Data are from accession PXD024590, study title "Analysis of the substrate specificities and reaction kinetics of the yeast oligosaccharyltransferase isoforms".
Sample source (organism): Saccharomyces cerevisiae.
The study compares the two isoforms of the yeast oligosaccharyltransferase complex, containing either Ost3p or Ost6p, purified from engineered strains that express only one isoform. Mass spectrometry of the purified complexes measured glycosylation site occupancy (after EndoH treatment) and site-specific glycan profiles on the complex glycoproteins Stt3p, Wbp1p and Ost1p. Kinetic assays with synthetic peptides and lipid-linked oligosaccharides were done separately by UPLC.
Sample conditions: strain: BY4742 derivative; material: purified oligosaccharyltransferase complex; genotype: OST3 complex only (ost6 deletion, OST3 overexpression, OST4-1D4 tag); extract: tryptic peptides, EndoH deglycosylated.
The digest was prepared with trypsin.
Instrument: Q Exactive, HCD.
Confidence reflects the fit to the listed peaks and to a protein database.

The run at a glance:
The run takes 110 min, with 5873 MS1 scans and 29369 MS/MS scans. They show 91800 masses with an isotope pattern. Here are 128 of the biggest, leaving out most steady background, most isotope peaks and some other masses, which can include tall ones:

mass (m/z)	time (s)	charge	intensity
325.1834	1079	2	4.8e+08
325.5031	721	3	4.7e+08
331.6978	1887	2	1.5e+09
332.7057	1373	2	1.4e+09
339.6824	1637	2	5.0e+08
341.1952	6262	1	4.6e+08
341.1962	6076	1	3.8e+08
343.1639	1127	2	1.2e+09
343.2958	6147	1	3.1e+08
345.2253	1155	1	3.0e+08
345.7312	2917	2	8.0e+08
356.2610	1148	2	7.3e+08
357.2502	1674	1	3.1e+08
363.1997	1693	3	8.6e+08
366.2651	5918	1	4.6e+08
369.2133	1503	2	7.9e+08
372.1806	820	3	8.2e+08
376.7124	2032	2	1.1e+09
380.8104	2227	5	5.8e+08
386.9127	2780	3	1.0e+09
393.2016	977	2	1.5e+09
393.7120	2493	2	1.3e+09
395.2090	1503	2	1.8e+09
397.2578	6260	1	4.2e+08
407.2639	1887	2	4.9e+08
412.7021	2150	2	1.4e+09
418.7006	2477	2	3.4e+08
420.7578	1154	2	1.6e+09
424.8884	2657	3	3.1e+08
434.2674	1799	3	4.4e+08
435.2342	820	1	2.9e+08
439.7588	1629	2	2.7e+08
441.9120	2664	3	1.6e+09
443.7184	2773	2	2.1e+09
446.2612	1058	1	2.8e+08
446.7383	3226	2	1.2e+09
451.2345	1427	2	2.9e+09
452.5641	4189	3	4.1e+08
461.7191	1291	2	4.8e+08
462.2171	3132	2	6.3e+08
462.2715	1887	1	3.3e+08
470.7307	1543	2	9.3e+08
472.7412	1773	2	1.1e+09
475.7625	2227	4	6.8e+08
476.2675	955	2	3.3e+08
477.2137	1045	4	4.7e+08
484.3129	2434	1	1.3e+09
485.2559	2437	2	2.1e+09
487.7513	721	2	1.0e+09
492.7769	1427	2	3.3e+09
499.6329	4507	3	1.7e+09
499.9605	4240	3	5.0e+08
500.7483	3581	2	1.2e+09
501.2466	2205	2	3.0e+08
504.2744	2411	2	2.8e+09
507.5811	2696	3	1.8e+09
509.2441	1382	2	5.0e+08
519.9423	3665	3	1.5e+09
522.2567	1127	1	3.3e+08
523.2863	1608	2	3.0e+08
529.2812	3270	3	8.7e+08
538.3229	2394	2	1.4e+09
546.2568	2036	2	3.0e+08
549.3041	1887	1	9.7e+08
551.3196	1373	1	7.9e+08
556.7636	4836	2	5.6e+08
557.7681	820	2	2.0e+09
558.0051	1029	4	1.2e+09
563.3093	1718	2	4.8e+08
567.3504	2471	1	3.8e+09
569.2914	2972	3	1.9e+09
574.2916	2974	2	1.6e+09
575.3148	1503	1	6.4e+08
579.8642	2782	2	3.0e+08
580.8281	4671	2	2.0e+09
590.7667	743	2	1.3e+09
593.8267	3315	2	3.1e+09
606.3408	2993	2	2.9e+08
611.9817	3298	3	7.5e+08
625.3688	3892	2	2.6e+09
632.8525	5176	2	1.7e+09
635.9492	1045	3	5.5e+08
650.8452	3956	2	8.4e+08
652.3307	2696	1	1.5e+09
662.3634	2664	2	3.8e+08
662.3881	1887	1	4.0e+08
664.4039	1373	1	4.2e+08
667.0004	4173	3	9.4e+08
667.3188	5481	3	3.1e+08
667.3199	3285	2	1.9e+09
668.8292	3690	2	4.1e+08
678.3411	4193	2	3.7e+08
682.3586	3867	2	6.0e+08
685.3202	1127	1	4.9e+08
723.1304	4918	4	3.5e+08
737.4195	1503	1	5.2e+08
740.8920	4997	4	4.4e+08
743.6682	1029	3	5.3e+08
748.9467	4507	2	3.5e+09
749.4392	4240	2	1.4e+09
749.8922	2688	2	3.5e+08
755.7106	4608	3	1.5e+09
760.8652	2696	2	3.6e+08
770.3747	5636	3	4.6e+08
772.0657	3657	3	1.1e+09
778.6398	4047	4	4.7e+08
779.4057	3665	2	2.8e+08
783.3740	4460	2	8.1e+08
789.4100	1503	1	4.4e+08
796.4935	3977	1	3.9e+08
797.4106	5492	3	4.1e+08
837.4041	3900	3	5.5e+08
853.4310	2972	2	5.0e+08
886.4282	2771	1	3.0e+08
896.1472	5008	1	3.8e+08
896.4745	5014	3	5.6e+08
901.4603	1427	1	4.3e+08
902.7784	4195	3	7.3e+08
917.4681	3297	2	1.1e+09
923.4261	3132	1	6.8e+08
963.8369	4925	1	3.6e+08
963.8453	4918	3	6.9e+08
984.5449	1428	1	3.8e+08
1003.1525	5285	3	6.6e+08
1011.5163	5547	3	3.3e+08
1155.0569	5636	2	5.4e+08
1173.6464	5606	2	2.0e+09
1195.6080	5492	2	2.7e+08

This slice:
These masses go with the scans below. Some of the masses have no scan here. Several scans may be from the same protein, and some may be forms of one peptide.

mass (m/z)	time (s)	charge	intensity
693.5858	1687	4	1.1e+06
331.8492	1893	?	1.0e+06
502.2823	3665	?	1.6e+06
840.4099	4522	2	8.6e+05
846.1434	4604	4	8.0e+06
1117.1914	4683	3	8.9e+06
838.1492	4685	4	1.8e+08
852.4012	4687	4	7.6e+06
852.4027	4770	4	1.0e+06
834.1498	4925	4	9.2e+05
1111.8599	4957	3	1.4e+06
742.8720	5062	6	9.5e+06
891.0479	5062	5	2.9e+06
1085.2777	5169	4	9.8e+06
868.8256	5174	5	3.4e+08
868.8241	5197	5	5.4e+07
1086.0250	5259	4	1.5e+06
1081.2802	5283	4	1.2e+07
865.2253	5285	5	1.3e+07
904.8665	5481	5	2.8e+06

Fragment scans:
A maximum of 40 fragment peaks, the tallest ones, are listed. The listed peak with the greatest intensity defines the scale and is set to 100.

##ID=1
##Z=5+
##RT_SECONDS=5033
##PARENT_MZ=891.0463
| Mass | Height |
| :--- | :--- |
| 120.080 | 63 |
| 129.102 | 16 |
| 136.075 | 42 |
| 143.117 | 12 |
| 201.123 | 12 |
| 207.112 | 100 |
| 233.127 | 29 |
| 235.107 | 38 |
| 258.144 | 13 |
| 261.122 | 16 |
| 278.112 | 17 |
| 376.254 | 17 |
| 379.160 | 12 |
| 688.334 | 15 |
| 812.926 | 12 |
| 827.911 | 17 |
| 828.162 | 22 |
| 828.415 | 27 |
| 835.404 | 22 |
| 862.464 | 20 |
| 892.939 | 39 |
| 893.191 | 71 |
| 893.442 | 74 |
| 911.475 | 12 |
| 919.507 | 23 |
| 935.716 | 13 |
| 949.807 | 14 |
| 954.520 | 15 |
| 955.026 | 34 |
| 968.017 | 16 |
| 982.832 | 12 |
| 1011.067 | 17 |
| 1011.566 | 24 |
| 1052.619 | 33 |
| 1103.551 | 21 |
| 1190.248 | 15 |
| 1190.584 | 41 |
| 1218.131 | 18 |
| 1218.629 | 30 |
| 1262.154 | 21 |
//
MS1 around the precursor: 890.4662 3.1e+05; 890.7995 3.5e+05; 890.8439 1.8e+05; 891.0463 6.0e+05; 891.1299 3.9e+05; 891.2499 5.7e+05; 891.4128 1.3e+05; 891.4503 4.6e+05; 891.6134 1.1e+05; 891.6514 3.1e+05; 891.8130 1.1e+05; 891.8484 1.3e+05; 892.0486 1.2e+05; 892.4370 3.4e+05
Labelled peaks:
207.112	a2
120.080	F immonium
136.075	Y immonium
1190.584	y30^3+ isotope
235.107	b2
1103.551	y28^3+
376.254	y3
129.102	y1-18
968.017	y16^2+
1190.248	y30^3+
258.144	internal TVG
911.475	y15^2+
379.160	internal YNT
Peptide candidates:
* SFYNTVGIPYPEHVGMSEEQHLLWETNRLPLSAYDTKK picked at isotope +1: 55%
Source protein: Dolichyl-diphosphooligosaccharide--protein glycosyltransferase subunit 1 (OST1, P41543), if the peptide is right

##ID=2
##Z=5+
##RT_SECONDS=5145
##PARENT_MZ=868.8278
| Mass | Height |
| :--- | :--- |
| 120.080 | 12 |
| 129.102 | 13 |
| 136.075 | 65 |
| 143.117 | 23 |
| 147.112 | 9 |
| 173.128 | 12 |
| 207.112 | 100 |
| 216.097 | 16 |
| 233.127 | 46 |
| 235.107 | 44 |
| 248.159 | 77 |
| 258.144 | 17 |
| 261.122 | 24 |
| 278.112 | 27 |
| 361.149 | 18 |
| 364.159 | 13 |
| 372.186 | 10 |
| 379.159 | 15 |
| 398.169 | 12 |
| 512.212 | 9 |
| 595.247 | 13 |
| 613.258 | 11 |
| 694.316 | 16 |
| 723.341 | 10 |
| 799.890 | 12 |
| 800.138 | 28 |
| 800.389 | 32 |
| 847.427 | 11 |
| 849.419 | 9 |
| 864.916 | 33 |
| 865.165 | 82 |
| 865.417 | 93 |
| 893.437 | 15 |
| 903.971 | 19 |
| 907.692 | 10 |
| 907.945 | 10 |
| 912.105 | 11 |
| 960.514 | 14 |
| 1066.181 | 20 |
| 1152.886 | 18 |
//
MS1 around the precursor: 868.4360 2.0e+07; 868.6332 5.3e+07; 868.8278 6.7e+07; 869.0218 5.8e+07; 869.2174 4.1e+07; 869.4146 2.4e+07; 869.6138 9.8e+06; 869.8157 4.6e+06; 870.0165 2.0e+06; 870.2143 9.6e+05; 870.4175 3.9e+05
Labelled peaks:
207.112	a2
248.159	y2
136.075	Y immonium
233.127	internal PY-28
235.107	b2
278.112	internal YN
261.122	internal PY
1066.181	y27^3+
903.971	y15^2+
1152.886	y29^3+
361.149	internal YNT-18
258.144	internal TVG
216.097	internal NT
694.316	b6-18
379.159	internal YNT
960.514	y16^2+
129.102	y1-18
595.247	b5-18
364.159	internal PEH
120.080	F immonium
398.169	b3
912.105	y23^3+
613.258	b5
847.427	y14^2+
723.341	internal PYPEHV
372.186	internal NTVG
147.112	y1
512.212	b4
Peptide candidates:
* SFYNTVGIPYPEHVGM[Oxidation]SEEQHLLWETNRLPLSAYDTK picked at isotope +2: 90%
Source protein: Dolichyl-diphosphooligosaccharide--protein glycosyltransferase subunit 1 (OST1, P41543)

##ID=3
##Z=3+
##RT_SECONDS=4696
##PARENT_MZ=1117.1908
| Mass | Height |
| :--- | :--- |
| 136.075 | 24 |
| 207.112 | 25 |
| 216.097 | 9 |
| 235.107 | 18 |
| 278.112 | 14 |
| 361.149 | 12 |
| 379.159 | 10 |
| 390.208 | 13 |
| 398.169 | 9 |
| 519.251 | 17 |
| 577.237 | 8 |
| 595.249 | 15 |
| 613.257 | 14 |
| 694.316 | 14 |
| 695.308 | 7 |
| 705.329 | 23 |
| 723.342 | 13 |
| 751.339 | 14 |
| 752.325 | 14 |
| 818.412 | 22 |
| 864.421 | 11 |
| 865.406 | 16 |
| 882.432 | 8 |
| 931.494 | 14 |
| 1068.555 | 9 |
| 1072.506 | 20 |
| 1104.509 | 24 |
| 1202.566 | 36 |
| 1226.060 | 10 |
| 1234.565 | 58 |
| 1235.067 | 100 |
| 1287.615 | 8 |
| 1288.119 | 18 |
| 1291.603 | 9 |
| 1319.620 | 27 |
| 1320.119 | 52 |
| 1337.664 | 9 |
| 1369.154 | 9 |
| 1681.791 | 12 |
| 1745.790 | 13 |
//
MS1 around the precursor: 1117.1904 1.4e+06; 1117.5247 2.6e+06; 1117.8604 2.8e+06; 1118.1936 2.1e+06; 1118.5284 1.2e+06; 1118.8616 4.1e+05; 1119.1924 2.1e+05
Labelled peaks:
1235.067	y20^2+ isotope
1234.565	y20^2+
1320.119	y22^2+ isotope
1202.566	y20-64^2+
1319.620	y22^2+
207.112	a2
136.075	Y immonium
1104.509	y18^2+
705.329	y5
818.412	y6
1072.506	y18-64^2+
1288.119	y22-64^2+ isotope
235.107	b2
519.251	y4
865.406	b8-17
595.249	b5-18
931.494	y7
752.325	b7-17
278.112	internal YN
751.339	b7-18
694.316	b6-18
613.257	b5
1745.790	y14
390.208	y3
723.342	internal PYPEHV
1681.791	y14-64
361.149	internal YNT-18
864.421	b8-18
1226.060	y20-17^2+
379.159	internal YNT
216.097	internal NT
1369.154	y23^2+
1068.555	y8
398.169	b3
882.432	b8
1287.615	y22-64^2+
695.308	b6-17
Peptide candidates:
* SFYNTVGIPYPEHVGM[Oxidation]SEEQHLLWETNR: 90%
Source protein: Dolichyl-diphosphooligosaccharide--protein glycosyltransferase subunit 1 (OST1, P41543)

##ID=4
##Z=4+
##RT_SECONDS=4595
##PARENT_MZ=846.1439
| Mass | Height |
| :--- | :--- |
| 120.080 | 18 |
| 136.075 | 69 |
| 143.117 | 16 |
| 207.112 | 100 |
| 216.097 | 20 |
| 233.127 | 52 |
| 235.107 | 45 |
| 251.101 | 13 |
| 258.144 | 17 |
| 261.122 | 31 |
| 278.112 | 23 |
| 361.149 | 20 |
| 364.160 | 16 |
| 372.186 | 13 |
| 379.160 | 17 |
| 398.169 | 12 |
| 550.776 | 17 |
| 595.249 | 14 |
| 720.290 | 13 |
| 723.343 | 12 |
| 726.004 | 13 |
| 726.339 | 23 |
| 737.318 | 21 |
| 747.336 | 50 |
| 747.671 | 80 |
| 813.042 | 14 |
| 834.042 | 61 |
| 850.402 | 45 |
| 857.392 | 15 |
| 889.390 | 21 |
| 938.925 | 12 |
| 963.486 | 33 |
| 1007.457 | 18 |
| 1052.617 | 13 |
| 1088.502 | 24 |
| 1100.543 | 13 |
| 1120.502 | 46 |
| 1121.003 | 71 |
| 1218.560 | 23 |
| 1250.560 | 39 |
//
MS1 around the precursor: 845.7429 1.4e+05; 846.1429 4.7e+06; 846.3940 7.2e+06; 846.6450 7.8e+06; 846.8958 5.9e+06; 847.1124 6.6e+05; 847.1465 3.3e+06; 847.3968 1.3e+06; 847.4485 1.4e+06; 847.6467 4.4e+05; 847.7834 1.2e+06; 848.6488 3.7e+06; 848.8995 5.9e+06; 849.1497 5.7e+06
Labelled peaks:
207.112	a2
747.671	y18^3+ isotope
1121.003	y18^2+ isotope
136.075	Y immonium
834.042	y20^3+
233.127	internal PY-28
747.336	y18^3+
1120.502	y18^2+
235.107	b2
850.402	y6
1250.560	y20^2+
963.486	y7
261.122	internal PY
1088.502	y18-64^2+
278.112	internal YN
1218.560	y20-64^2+
889.390	y14^2+
737.318	y5
361.149	internal YNT-18
216.097	internal NT
1007.457	y16^2+
120.080	F immonium
550.776	y8^2+
258.144	internal TVG
379.160	internal YNT
364.160	internal PEH
857.392	y14-64^2+
595.249	b5-18
1100.543	y8
372.186	internal NTVG
720.290	y5-17
398.169	b3
938.925	y15^2+
723.343	internal PYPEHV
Peptide candidates:
* SFYNTVGIPYPEHVGM[Oxidation]SEEQHLLW[Dioxidation]ETNR: 35%
Source protein: Dolichyl-diphosphooligosaccharide--protein glycosyltransferase subunit 1 (OST1, P41543), if the peptide is right

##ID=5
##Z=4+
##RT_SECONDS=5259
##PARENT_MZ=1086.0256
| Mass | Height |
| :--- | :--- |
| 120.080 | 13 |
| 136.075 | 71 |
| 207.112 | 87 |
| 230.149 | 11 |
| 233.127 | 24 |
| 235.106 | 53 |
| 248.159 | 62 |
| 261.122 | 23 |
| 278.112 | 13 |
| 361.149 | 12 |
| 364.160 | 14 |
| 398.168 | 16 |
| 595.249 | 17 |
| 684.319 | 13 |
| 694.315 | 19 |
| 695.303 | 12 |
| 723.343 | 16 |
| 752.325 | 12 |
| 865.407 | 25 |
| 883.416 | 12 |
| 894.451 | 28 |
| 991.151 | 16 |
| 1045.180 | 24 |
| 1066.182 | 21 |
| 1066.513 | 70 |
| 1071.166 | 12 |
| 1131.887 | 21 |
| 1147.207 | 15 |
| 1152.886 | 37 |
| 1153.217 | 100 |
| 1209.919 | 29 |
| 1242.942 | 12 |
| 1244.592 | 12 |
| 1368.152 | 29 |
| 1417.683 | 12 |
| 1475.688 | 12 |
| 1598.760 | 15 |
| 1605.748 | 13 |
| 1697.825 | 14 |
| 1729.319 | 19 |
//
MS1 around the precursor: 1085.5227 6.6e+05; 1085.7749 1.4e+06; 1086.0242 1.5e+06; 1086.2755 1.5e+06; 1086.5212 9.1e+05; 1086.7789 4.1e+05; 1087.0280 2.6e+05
Labelled peaks:
1153.217	y29^3+
207.112	a2
136.075	Y immonium
1066.513	y27^3+
248.159	y2
235.106	b2
1209.919	y31^3+
1368.152	y23^2+
894.451	y8
865.407	b8-17
233.127	internal PY-28
261.122	internal PY
1729.319	y29^2+
694.315	b6-18
595.249	b5-18
398.168	b3
991.151	y25^3+
723.343	internal PYPEHV
364.160	internal PEH
684.319	y6
120.080	F immonium
278.112	internal YN
752.325	b7-17
1242.942	y32^3+
1417.683	y24^2+
695.303	b6-17
230.149	y2-18
Peptide candidates:
* SFYNTVGIPYPEHVGM[Oxidation]SEEQHLLWETN[Deamidated]RLPLSAYDTK picked at isotope +2: 65%
* SFYNTVGIPYPEHVGM[Oxidation]SEEQ[Deamidated]HLLWETNRLPLSAYDTK picked at isotope +2: 15%
* SFYN[Deamidated]TVGIPYPEHVGM[Oxidation]SEEQHLLWETNRLPLSAYDTK picked at isotope +2: 5%
Source protein: Dolichyl-diphosphooligosaccharide--protein glycosyltransferase subunit 1 (OST1, P41543)

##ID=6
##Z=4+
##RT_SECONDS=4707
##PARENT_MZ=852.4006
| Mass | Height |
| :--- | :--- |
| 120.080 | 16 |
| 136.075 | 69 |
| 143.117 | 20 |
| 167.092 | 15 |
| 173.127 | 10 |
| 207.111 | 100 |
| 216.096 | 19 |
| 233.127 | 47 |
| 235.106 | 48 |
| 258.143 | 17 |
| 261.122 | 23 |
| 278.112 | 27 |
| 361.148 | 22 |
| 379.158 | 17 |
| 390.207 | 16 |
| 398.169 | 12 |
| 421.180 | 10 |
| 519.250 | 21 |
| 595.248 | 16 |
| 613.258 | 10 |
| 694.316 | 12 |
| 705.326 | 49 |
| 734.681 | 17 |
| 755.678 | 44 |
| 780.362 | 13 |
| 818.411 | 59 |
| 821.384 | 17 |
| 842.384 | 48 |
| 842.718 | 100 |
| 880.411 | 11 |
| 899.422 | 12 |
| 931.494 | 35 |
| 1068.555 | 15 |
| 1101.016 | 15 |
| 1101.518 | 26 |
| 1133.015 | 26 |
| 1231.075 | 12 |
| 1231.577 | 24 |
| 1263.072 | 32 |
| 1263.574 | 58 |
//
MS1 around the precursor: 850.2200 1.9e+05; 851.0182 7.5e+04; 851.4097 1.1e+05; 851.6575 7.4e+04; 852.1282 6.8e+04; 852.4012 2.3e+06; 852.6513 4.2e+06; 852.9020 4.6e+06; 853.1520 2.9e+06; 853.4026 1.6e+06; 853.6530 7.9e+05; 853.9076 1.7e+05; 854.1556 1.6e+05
Labelled peaks:
842.718	y20^3+ isotope
207.111	a2
136.075	Y immonium
818.411	y6
1263.574	y20^2+ isotope
705.326	y5
235.106	b2
842.384	y20^3+
233.127	internal PY-28
755.678	y18^3+
931.494	y7
1263.072	y20^2+
278.112	internal YN
1133.015	y18^2+
1101.518	y18-64^2+ isotope
1231.577	y20-64^2+ isotope
261.122	internal PY
361.148	internal YNT-18
519.250	y4
216.096	internal NT
258.143	internal TVG
379.158	internal YNT
120.080	F immonium
595.248	b5-18
390.207	y3
1068.555	y8
1101.016	y18-64^2+
780.362	internal PYPEH[Carbamidomethyl]V
398.169	b3
694.316	b6-18
1231.075	y20-64^2+
613.258	b5
421.180	internal PEH[Carbamidomethyl]
Peptide candidates:
* SFYNTVGIPYPEH[Carbamidomethyl]VGM[Oxidation]SEEQHLLWETNR: 20%
* SFYNTVGIPYPE[Carbamidomethyl]HVGM[Oxidation]SEEQHLLWETNR: 5%
* SFYNTVGIPYPEHVGM[Oxidation]SEE[Carbamidomethyl]QHLLWETNR: 5%
* SFYNTVGIPYPEHVGM[Oxidation]SE[Carbamidomethyl]EQHLLWETNR: 5%
Source protein: Dolichyl-diphosphooligosaccharide--protein glycosyltransferase subunit 1 (OST1, P41543), if the peptide is right

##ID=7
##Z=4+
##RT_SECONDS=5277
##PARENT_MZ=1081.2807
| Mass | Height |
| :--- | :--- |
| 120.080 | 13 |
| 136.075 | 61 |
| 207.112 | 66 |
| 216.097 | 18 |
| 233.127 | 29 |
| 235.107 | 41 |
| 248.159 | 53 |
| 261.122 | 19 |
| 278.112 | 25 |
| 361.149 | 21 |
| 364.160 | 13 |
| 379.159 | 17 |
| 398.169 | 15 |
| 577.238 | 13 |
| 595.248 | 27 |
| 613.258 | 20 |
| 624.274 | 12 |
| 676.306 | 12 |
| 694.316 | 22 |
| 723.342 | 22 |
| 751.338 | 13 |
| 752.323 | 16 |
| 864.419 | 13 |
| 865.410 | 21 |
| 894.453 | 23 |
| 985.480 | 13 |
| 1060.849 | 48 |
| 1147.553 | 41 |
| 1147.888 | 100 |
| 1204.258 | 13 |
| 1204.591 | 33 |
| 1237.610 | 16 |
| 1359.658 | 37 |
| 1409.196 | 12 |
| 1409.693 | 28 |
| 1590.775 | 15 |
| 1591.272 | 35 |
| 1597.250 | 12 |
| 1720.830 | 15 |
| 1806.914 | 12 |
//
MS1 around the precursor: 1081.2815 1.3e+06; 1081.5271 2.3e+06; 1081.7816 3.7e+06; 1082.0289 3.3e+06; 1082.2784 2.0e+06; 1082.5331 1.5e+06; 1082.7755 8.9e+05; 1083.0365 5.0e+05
Relative to scan 3, the neutral mass is about 972.54 Da heavier. Shared peaks include scan 3's b2, b3 and b5. Moved by the same mass, divided by the ion's charge: scan 3's y18^2+ to 1590.775 (y27^2+ here), y20^2+ to 1720.830 (y29^2+ here).
Labelled peaks:
1147.888	y29^3+ isotope
207.112	a2
136.075	Y immonium
248.159	y2
1060.849	y27^3+
235.107	b2
1147.553	y29^3+
1359.658	y23^2+
1591.272	y27^2+ isotope
1204.591	y31^3+ isotope
233.127	internal PY-28
1409.693	y24^2+ isotope
595.248	b5-18
278.112	internal YN
894.453	y8
694.316	b6-18
723.342	internal PYPEHV
865.410	b8-17
361.149	internal YNT-18
613.258	b5
261.122	internal PY
216.097	internal NT
379.159	internal YNT
752.323	b7-17
1590.775	y27^2+
1720.830	y29^2+
398.169	b3
864.419	b8-18
364.160	internal PEH
751.338	b7-18
1204.258	y31^3+
120.080	F immonium
985.480	y25^3+
624.274	internal PYPEH
1409.196	y24^2+
Peptide candidates:
* SFYNTVGIPYPEHVGMSEEQHLLWETNRLPLSAYDTK: 90%
Source protein: Dolichyl-diphosphooligosaccharide--protein glycosyltransferase subunit 1 (OST1, P41543)

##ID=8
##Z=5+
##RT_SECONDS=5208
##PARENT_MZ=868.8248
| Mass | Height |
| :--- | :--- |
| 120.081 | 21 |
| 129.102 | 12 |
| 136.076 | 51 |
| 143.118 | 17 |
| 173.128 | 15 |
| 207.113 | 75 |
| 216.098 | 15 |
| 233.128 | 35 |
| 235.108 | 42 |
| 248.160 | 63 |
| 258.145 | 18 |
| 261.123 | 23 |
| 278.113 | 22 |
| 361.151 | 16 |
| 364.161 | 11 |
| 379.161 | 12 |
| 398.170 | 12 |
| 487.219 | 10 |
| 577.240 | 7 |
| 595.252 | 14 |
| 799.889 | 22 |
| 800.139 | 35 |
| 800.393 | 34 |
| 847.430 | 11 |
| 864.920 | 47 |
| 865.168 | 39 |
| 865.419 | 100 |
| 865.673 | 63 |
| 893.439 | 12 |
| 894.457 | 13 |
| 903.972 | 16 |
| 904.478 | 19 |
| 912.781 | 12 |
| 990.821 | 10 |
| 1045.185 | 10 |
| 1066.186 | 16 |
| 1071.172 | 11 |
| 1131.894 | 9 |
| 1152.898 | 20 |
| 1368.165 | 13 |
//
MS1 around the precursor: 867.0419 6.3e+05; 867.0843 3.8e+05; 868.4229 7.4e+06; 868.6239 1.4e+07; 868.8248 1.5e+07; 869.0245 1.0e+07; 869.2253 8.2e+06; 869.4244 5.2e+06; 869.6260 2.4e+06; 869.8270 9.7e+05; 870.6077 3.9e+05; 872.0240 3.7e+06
Labelled peaks:
207.113	a2
248.160	y2
136.076	Y immonium
235.108	b2
233.128	internal PY-28
261.123	internal PY
278.113	internal YN
120.081	F immonium
1152.898	y29^3+
904.478	y15^2+ isotope
258.145	internal TVG
1066.186	y27^3+
903.972	y15^2+
361.151	internal YNT-18
216.098	internal NT
595.252	b5-18
894.457	y8
398.170	b3
129.102	y1-18
379.161	internal YNT
847.430	y14^2+
364.161	internal PEH
487.219	internal PYPE
990.821	y25^3+
Peptide candidates:
* SFYNTVGIPYPEHVGM[Oxidation]SEEQHLLWETNRLPLSAYDTK picked at isotope +2: 85%
Source protein: Dolichyl-diphosphooligosaccharide--protein glycosyltransferase subunit 1 (OST1, P41543)

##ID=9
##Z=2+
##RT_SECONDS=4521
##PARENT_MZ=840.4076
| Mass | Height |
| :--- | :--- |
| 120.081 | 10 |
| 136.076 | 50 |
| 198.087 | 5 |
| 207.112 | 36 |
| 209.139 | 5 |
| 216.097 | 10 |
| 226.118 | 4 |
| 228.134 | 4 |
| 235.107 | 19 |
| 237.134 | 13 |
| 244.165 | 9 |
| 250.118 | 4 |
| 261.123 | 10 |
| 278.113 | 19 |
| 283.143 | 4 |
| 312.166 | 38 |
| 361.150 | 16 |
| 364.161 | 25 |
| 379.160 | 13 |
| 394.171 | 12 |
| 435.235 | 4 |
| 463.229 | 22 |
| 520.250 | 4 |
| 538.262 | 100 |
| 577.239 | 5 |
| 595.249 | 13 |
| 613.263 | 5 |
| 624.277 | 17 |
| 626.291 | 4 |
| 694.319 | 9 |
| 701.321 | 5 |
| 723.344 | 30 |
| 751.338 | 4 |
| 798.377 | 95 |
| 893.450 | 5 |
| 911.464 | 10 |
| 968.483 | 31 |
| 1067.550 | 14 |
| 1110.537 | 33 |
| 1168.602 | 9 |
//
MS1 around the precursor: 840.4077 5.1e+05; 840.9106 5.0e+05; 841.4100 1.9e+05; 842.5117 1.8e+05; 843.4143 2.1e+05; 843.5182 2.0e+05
Labelled peaks:
538.262	y5
798.377	y7
136.076	Y immonium
312.166	y3
207.112	a2
968.483	y9
723.344	internal PYPEHV
364.161	internal PEH
463.229	internal PEHV
235.107	b2
278.113	internal YN
624.277	internal PYPEH
361.150	internal YNT-18
1067.550	y10
595.249	b5-18
379.160	internal YNT
237.134	internal HV
120.081	F immonium
216.097	internal NT
911.464	y8
261.123	internal PY
694.319	b6-18
1168.602	y11
209.139	internal HV-28
893.450	y8-18
701.321	y6
198.087	internal NT-18
613.263	b5
751.338	b7-18
250.118	internal YN-28
520.250	y5-18
Peptide candidates:
* SFYNTVGIPYPEHVG: 99%
Source protein: Dolichyl-diphosphooligosaccharide--protein glycosyltransferase subunit 1 (OST1, P41543)

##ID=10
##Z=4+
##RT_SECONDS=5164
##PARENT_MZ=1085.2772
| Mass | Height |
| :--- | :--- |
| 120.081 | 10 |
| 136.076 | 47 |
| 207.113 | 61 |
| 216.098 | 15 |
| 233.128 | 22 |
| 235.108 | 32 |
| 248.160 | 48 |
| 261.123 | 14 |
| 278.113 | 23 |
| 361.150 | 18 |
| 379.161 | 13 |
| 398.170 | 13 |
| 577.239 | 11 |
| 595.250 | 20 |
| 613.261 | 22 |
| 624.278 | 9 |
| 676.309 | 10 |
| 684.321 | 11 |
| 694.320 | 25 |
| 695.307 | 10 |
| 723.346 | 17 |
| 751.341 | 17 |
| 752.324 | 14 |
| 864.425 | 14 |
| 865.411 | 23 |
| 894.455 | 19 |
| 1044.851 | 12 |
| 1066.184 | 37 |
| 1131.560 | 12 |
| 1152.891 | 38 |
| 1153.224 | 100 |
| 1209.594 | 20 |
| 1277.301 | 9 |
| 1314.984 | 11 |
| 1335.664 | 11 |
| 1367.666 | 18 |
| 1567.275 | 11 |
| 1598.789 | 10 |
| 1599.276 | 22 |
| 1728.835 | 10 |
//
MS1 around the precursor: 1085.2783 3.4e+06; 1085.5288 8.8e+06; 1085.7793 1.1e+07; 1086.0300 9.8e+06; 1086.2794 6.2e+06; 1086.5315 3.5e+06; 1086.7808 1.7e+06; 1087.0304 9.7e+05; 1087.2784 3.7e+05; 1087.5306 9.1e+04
Compared with scan 7, this peptide measures about 15.99 Da heavier. Recurring here: that scan's b2, b3, b5, y2 and y8. Moved by the same mass, divided by the ion's charge: scan 7's y23^2+ to 1367.666, y27^2+ to 1598.789, y27^3+ to 1066.184, y29^2+ to 1728.835, y29^3+ to 1152.891.
Labelled peaks:
1153.224	y29^3+ isotope
207.113	a2
248.160	y2
136.076	Y immonium
1152.891	y29^3+
1066.184	y27^3+
235.108	b2
694.320	b6-18
865.411	b8-17
278.113	internal YN
233.128	internal PY-28
613.261	b5
1209.594	y31^3+
595.250	b5-18
894.455	y8
1367.666	y23^2+
361.150	internal YNT-18
751.341	b7-18
723.346	internal PYPEHV
216.098	internal NT
752.324	b7-17
261.123	internal PY
864.425	b8-18
398.170	b3
379.161	internal YNT
1335.664	y23-64^2+
684.321	y6
695.307	b6-17
1728.835	y29^2+
1598.789	y27^2+
120.081	F immonium
624.278	internal PYPEH
Peptide candidates:
* SFYNTVGIPYPEHVGM[Oxidation]SEEQHLLWETNRLPLSAYDTK: 90%
Source protein: Dolichyl-diphosphooligosaccharide--protein glycosyltransferase subunit 1 (OST1, P41543)

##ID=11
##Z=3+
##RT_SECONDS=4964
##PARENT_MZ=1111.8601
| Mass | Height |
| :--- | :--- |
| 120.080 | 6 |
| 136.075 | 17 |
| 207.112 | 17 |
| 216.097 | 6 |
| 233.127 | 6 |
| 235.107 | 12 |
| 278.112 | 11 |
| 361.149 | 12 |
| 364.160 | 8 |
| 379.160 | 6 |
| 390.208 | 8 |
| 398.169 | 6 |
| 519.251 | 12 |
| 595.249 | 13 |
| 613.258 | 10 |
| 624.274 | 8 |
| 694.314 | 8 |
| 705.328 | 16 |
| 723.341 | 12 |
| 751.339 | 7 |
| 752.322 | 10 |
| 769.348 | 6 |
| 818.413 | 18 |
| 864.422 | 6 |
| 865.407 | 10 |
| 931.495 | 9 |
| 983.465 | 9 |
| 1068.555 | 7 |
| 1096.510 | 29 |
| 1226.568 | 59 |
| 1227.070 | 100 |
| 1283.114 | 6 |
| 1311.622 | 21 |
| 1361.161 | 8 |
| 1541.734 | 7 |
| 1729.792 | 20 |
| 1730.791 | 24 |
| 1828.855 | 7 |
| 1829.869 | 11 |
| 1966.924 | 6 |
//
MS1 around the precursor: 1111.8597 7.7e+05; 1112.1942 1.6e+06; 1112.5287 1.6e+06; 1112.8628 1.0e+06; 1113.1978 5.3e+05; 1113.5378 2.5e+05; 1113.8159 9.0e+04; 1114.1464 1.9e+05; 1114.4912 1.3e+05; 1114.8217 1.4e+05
Compared with scan 3, this peptide measures about 15.99 Da lighter. The peaks in common include that scan's b3, b5, y3, y4, y5, y6, y7 and y8. Shifted by that mass, divided by the ion's charge: that scan's y14 to 1729.792, y18^2+ to 1096.510, y20^2+ to 1226.568, y22^2+ to 1311.622, y23^2+ to 1361.161.
Labelled peaks:
1227.070	y20^2+ isotope
1226.568	y20^2+
1096.510	y18^2+
1730.791	y14 isotope
1311.622	y22^2+
1729.792	y14
818.413	y6
207.112	a2
136.075	Y immonium
705.328	y5
595.249	b5-18
235.107	b2
361.149	internal YNT-18
723.341	internal PYPEHV
519.251	y4
1829.869	y15 isotope
278.112	internal YN
752.322	b7-17
865.407	y14^2+
613.258	b5
931.495	y7
983.465	y16^2+
1361.161	y23^2+
624.274	internal PYPEH
390.208	y3
694.314	b6-18
364.160	internal PEH
1541.734	y12
1828.855	y15
751.339	b7-18
1068.555	y8
120.080	F immonium
379.160	internal YNT
1283.114	y21^2+
769.348	b7
398.169	b3
216.097	internal NT
864.422	b8-18
Peptide candidates:
* SFYNTVGIPYPEHVGMSEEQHLLWETNR: 99%
Source protein: Dolichyl-diphosphooligosaccharide--protein glycosyltransferase subunit 1 (OST1, P41543)

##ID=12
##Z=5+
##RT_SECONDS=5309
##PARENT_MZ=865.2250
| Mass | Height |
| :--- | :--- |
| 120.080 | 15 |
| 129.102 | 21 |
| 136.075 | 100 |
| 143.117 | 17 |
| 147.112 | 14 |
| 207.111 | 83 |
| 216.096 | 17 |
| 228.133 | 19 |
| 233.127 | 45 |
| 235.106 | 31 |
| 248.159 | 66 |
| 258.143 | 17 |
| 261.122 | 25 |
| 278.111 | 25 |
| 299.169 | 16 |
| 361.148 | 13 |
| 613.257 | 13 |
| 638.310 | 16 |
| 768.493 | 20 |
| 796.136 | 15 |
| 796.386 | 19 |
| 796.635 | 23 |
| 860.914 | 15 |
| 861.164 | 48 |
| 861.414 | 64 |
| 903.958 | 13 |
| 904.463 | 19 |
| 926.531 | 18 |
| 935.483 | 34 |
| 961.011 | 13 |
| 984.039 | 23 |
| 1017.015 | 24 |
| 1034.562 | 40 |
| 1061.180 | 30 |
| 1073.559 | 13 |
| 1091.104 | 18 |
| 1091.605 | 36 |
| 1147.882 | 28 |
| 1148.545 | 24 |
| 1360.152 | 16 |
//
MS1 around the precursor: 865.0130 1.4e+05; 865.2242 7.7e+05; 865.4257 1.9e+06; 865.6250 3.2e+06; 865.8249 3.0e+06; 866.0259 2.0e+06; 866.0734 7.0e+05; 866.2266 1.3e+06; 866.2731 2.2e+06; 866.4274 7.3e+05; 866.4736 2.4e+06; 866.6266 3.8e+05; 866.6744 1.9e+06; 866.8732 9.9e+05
Same neutral mass as scan 7, in a different charge state. Shared peaks include that scan's b2, b5 and y2.
Labelled peaks:
136.075	Y immonium
207.111	a2
248.159	y2
235.106	b2
129.102	y1-18
904.463	y15^2+ isotope
258.143	internal TVG
120.080	F immonium
147.112	y1
903.958	y15^2+
613.257	b5
Peptide candidates:
* SFYNTVGIPYPEHVGMSEEQHLLWETNRLPLSAYDTK: 60%
Source protein: Dolichyl-diphosphooligosaccharide--protein glycosyltransferase subunit 1 (OST1, P41543), if the peptide is right

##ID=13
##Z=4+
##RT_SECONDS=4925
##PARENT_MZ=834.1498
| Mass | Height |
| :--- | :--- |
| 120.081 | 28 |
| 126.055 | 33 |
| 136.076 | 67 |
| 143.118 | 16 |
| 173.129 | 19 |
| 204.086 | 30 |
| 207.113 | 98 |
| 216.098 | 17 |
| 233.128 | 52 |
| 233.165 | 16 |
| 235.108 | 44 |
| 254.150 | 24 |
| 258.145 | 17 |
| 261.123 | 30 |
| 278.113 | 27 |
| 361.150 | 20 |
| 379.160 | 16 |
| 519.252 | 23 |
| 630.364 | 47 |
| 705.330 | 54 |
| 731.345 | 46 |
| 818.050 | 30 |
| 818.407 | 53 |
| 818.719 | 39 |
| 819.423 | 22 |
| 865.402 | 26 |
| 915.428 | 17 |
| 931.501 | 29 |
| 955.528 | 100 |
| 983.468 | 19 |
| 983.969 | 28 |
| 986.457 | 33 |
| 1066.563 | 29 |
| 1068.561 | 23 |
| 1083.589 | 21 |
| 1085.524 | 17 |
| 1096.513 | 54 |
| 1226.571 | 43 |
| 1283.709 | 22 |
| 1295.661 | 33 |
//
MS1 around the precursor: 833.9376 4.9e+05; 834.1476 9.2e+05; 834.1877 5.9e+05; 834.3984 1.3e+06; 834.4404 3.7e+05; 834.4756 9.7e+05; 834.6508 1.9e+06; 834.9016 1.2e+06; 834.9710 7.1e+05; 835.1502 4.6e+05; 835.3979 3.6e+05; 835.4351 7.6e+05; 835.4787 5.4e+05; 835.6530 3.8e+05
Same neutral mass as scan 11, at another charge. Recurring here: that scan's y4, y5, y7, y8, y14^2+, y16^2+, y18^2+ and y20^2+.
Labelled peaks:
207.113	a2
136.076	Y immonium
705.330	y5
1096.513	y18^2+
233.128	internal PY-28
731.345	y18^3+
235.108	b2
1226.571	y20^2+
818.050	y20^3+
261.123	internal PY
931.501	y7
120.081	F immonium
983.969	y16^2+ isotope
278.113	internal YN
865.402	y14^2+
1068.561	y8
519.252	y4
361.150	internal YNT-18
983.468	y16^2+
216.098	internal NT
258.145	internal TVG
379.160	internal YNT
Peptide candidates:
* SFYNTVGIPYPEHVGMSEEQHLLWETNR: 90%
Source protein: Dolichyl-diphosphooligosaccharide--protein glycosyltransferase subunit 1 (OST1, P41543)

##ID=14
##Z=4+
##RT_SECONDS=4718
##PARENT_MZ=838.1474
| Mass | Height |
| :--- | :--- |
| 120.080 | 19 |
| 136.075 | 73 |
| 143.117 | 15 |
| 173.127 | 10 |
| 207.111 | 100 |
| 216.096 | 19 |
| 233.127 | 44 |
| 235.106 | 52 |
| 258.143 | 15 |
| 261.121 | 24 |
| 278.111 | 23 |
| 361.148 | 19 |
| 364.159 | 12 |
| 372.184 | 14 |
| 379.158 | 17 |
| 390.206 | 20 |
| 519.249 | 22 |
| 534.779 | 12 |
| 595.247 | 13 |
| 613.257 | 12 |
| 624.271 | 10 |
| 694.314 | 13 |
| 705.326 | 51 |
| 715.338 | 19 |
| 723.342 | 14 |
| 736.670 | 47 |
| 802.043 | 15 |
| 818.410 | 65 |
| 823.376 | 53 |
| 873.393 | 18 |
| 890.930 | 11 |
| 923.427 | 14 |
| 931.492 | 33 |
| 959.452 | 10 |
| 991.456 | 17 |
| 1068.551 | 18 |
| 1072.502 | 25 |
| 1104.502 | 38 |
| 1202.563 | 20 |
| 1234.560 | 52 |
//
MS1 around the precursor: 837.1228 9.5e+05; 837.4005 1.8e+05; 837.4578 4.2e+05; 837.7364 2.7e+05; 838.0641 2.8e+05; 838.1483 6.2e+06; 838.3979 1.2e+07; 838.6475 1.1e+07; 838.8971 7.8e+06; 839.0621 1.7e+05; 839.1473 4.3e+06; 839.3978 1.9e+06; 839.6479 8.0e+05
The same neutral mass as scan 3, in a different charge state and at about the same time. Shared peaks include that scan's y3, y4, y5, y6, y7, y8, y18^2+ and y20^2+.
Labelled peaks:
207.111	a2
136.075	Y immonium
818.410	y6
823.376	y20^3+
235.106	b2
1234.560	y20^2+
705.326	y5
736.670	y18^3+
233.127	internal PY-28
1104.502	y18^2+
931.492	y7
1072.502	y18-64^2+
261.121	internal PY
278.111	internal YN
519.249	y4
1202.563	y20-64^2+
390.206	y3
120.080	F immonium
216.096	internal NT
361.148	internal YNT-18
873.393	y14^2+
1068.551	y8
991.456	y16^2+
379.158	internal YNT
258.143	internal TVG
723.342	internal PYPEHV
372.184	internal NTVG
694.314	b6-18
595.247	b5-18
364.159	internal PEH
613.257	b5
534.779	y8^2+
959.452	y16-64^2+
624.271	internal PYPEH
Peptide candidates:
* SFYNTVGIPYPEHVGM[Oxidation]SEEQHLLWETNR: 90%
Source protein: Dolichyl-diphosphooligosaccharide--protein glycosyltransferase subunit 1 (OST1, P41543)

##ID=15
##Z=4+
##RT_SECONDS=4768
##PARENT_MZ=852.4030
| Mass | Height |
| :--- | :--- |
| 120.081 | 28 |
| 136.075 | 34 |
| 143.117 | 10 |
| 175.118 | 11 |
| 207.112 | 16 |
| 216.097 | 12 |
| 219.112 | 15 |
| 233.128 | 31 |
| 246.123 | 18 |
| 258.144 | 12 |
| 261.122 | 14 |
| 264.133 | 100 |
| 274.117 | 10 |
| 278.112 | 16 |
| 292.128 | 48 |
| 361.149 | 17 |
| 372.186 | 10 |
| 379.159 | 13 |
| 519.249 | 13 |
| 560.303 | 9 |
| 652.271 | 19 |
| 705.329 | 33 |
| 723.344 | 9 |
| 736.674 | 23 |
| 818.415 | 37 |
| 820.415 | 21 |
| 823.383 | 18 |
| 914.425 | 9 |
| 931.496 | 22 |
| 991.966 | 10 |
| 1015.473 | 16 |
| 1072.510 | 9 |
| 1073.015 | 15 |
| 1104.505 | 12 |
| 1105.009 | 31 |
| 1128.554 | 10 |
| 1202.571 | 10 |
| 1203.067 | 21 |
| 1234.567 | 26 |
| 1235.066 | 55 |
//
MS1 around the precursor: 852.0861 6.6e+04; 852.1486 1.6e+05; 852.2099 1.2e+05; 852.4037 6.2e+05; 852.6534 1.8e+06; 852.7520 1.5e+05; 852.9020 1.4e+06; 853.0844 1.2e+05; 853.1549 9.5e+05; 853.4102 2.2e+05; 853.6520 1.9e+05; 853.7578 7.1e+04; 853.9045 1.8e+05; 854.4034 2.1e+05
Labelled peaks:
264.133	a2
1235.066	y20^2+ isotope
292.128	b2
818.415	y6
136.075	Y immonium
705.329	y5
233.128	internal PY-28
120.081	F immonium
1234.567	y20^2+
736.674	y18^3+
931.496	y7
1203.067	y20-64^2+ isotope
652.271	b5-18
823.383	y20^3+
361.149	internal YNT-18
278.112	internal YN
1073.015	y18-64^2+ isotope
261.122	internal PY
379.159	internal YNT
519.249	y4
258.144	internal TVG
1104.505	y18^2+
216.097	internal NT
175.118	y1
372.186	internal NTVG
1202.571	y20-64^2+
274.117	b2-18
723.344	internal PYPEHV
1072.510	y18-64^2+
914.425	y15-17^2+
Peptide candidates:
* [Carbamidomethyl]-SFYNTVGIPYPEHVGM[Oxidation]SEEQHLLWETNR: 35%
Source protein: Dolichyl-diphosphooligosaccharide--protein glycosyltransferase subunit 1 (OST1, P41543), if the peptide is right

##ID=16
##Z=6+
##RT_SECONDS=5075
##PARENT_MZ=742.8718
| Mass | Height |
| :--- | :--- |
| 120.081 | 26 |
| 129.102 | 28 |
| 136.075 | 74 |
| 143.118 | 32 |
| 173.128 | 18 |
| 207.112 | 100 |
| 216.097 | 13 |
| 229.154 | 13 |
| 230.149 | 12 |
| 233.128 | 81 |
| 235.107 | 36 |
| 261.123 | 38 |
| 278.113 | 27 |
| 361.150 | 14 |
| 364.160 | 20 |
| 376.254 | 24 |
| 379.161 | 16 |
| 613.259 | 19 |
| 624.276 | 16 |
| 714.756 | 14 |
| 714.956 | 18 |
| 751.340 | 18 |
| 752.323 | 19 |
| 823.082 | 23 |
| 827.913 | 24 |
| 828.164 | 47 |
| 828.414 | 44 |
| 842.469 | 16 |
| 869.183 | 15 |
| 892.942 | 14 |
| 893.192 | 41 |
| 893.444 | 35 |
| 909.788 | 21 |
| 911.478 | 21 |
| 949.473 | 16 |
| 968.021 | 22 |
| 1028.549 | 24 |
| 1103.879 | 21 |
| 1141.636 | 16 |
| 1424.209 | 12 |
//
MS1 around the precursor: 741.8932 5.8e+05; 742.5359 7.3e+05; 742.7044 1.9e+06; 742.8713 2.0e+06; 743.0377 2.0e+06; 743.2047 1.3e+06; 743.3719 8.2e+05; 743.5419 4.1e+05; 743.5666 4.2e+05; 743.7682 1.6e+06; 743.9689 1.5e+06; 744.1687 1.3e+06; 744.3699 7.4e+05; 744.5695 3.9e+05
Labelled peaks:
207.112	a2
136.075	Y immonium
235.107	b2
129.102	y1-18
120.081	F immonium
376.254	y3
968.021	y16^2+
911.478	y15^2+
364.160	internal PEH
752.323	b7-17
613.259	b5
751.340	b7-18
379.161	internal YNT
624.276	internal PYPEH
949.473	y24^3+
361.150	internal YNT-18
Peptide candidates:
* SFYNTVGIPYPEHVGMSEEQHLLWETNRLPLSAYDTKK picked at isotope +2: 60%
Source protein: Dolichyl-diphosphooligosaccharide--protein glycosyltransferase subunit 1 (OST1, P41543), if the peptide is right

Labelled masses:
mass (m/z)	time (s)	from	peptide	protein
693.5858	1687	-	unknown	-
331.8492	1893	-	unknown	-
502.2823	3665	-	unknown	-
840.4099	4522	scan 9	SFYNTVGIPYPEHVG	OST1
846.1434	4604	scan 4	SFYNTVGIPYPEHVGM[Oxidation]SEEQHLLW[Dioxidation]ETNR (only a guess)	OST1, if the peptide is right
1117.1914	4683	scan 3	SFYNTVGIPYPEHVGM[Oxidation]SEEQHLLWETNR	OST1
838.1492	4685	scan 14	SFYNTVGIPYPEHVGM[Oxidation]SEEQHLLWETNR	OST1
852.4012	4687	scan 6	SFYNTVGIPYPEH[Carbamidomethyl]VGM[Oxidation]SEEQHLLWETNR (only a guess)	OST1, if the peptide is right
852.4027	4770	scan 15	[Carbamidomethyl]-SFYNTVGIPYPEHVGM[Oxidation]SEEQHLLWETNR (only a guess)	OST1, if the peptide is right
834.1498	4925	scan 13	SFYNTVGIPYPEHVGMSEEQHLLWETNR	OST1
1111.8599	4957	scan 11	SFYNTVGIPYPEHVGMSEEQHLLWETNR	OST1
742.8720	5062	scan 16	SFYNTVGIPYPEHVGMSEEQHLLWETNRLPLSAYDTKK picked at isotope +2 (uncertain)	OST1, if the peptide is right
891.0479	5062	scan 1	SFYNTVGIPYPEHVGMSEEQHLLWETNRLPLSAYDTKK picked at isotope +1 (uncertain)	OST1, if the peptide is right
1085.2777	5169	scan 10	SFYNTVGIPYPEHVGM[Oxidation]SEEQHLLWETNRLPLSAYDTK	OST1
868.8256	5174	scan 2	SFYNTVGIPYPEHVGM[Oxidation]SEEQHLLWETNRLPLSAYDTK picked at isotope +2	OST1
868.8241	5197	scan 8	SFYNTVGIPYPEHVGM[Oxidation]SEEQHLLWETNRLPLSAYDTK picked at isotope +2	OST1
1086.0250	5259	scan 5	SFYNTVGIPYPEHVGM[Oxidation]SEEQHLLWETN[Deamidated]RLPLSAYDTK picked at isotope +2 (uncertain)	OST1
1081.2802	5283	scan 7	SFYNTVGIPYPEHVGMSEEQHLLWETNRLPLSAYDTK	OST1
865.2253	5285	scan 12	SFYNTVGIPYPEHVGMSEEQHLLWETNRLPLSAYDTK (uncertain)	OST1, if the peptide is right
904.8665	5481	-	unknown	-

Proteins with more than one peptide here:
- Scans 2, 3, 5, 7, 8, 9, 10, 11, 13 and 14: 3 peptides of Dolichyl-diphosphooligosaccharide--protein glycosyltransferase subunit 1 (OST1, P41543). These scans cover residues 135-171 of its 476 residues. Scans 1, 4, 6, 12, 15 and 16 may belong here too.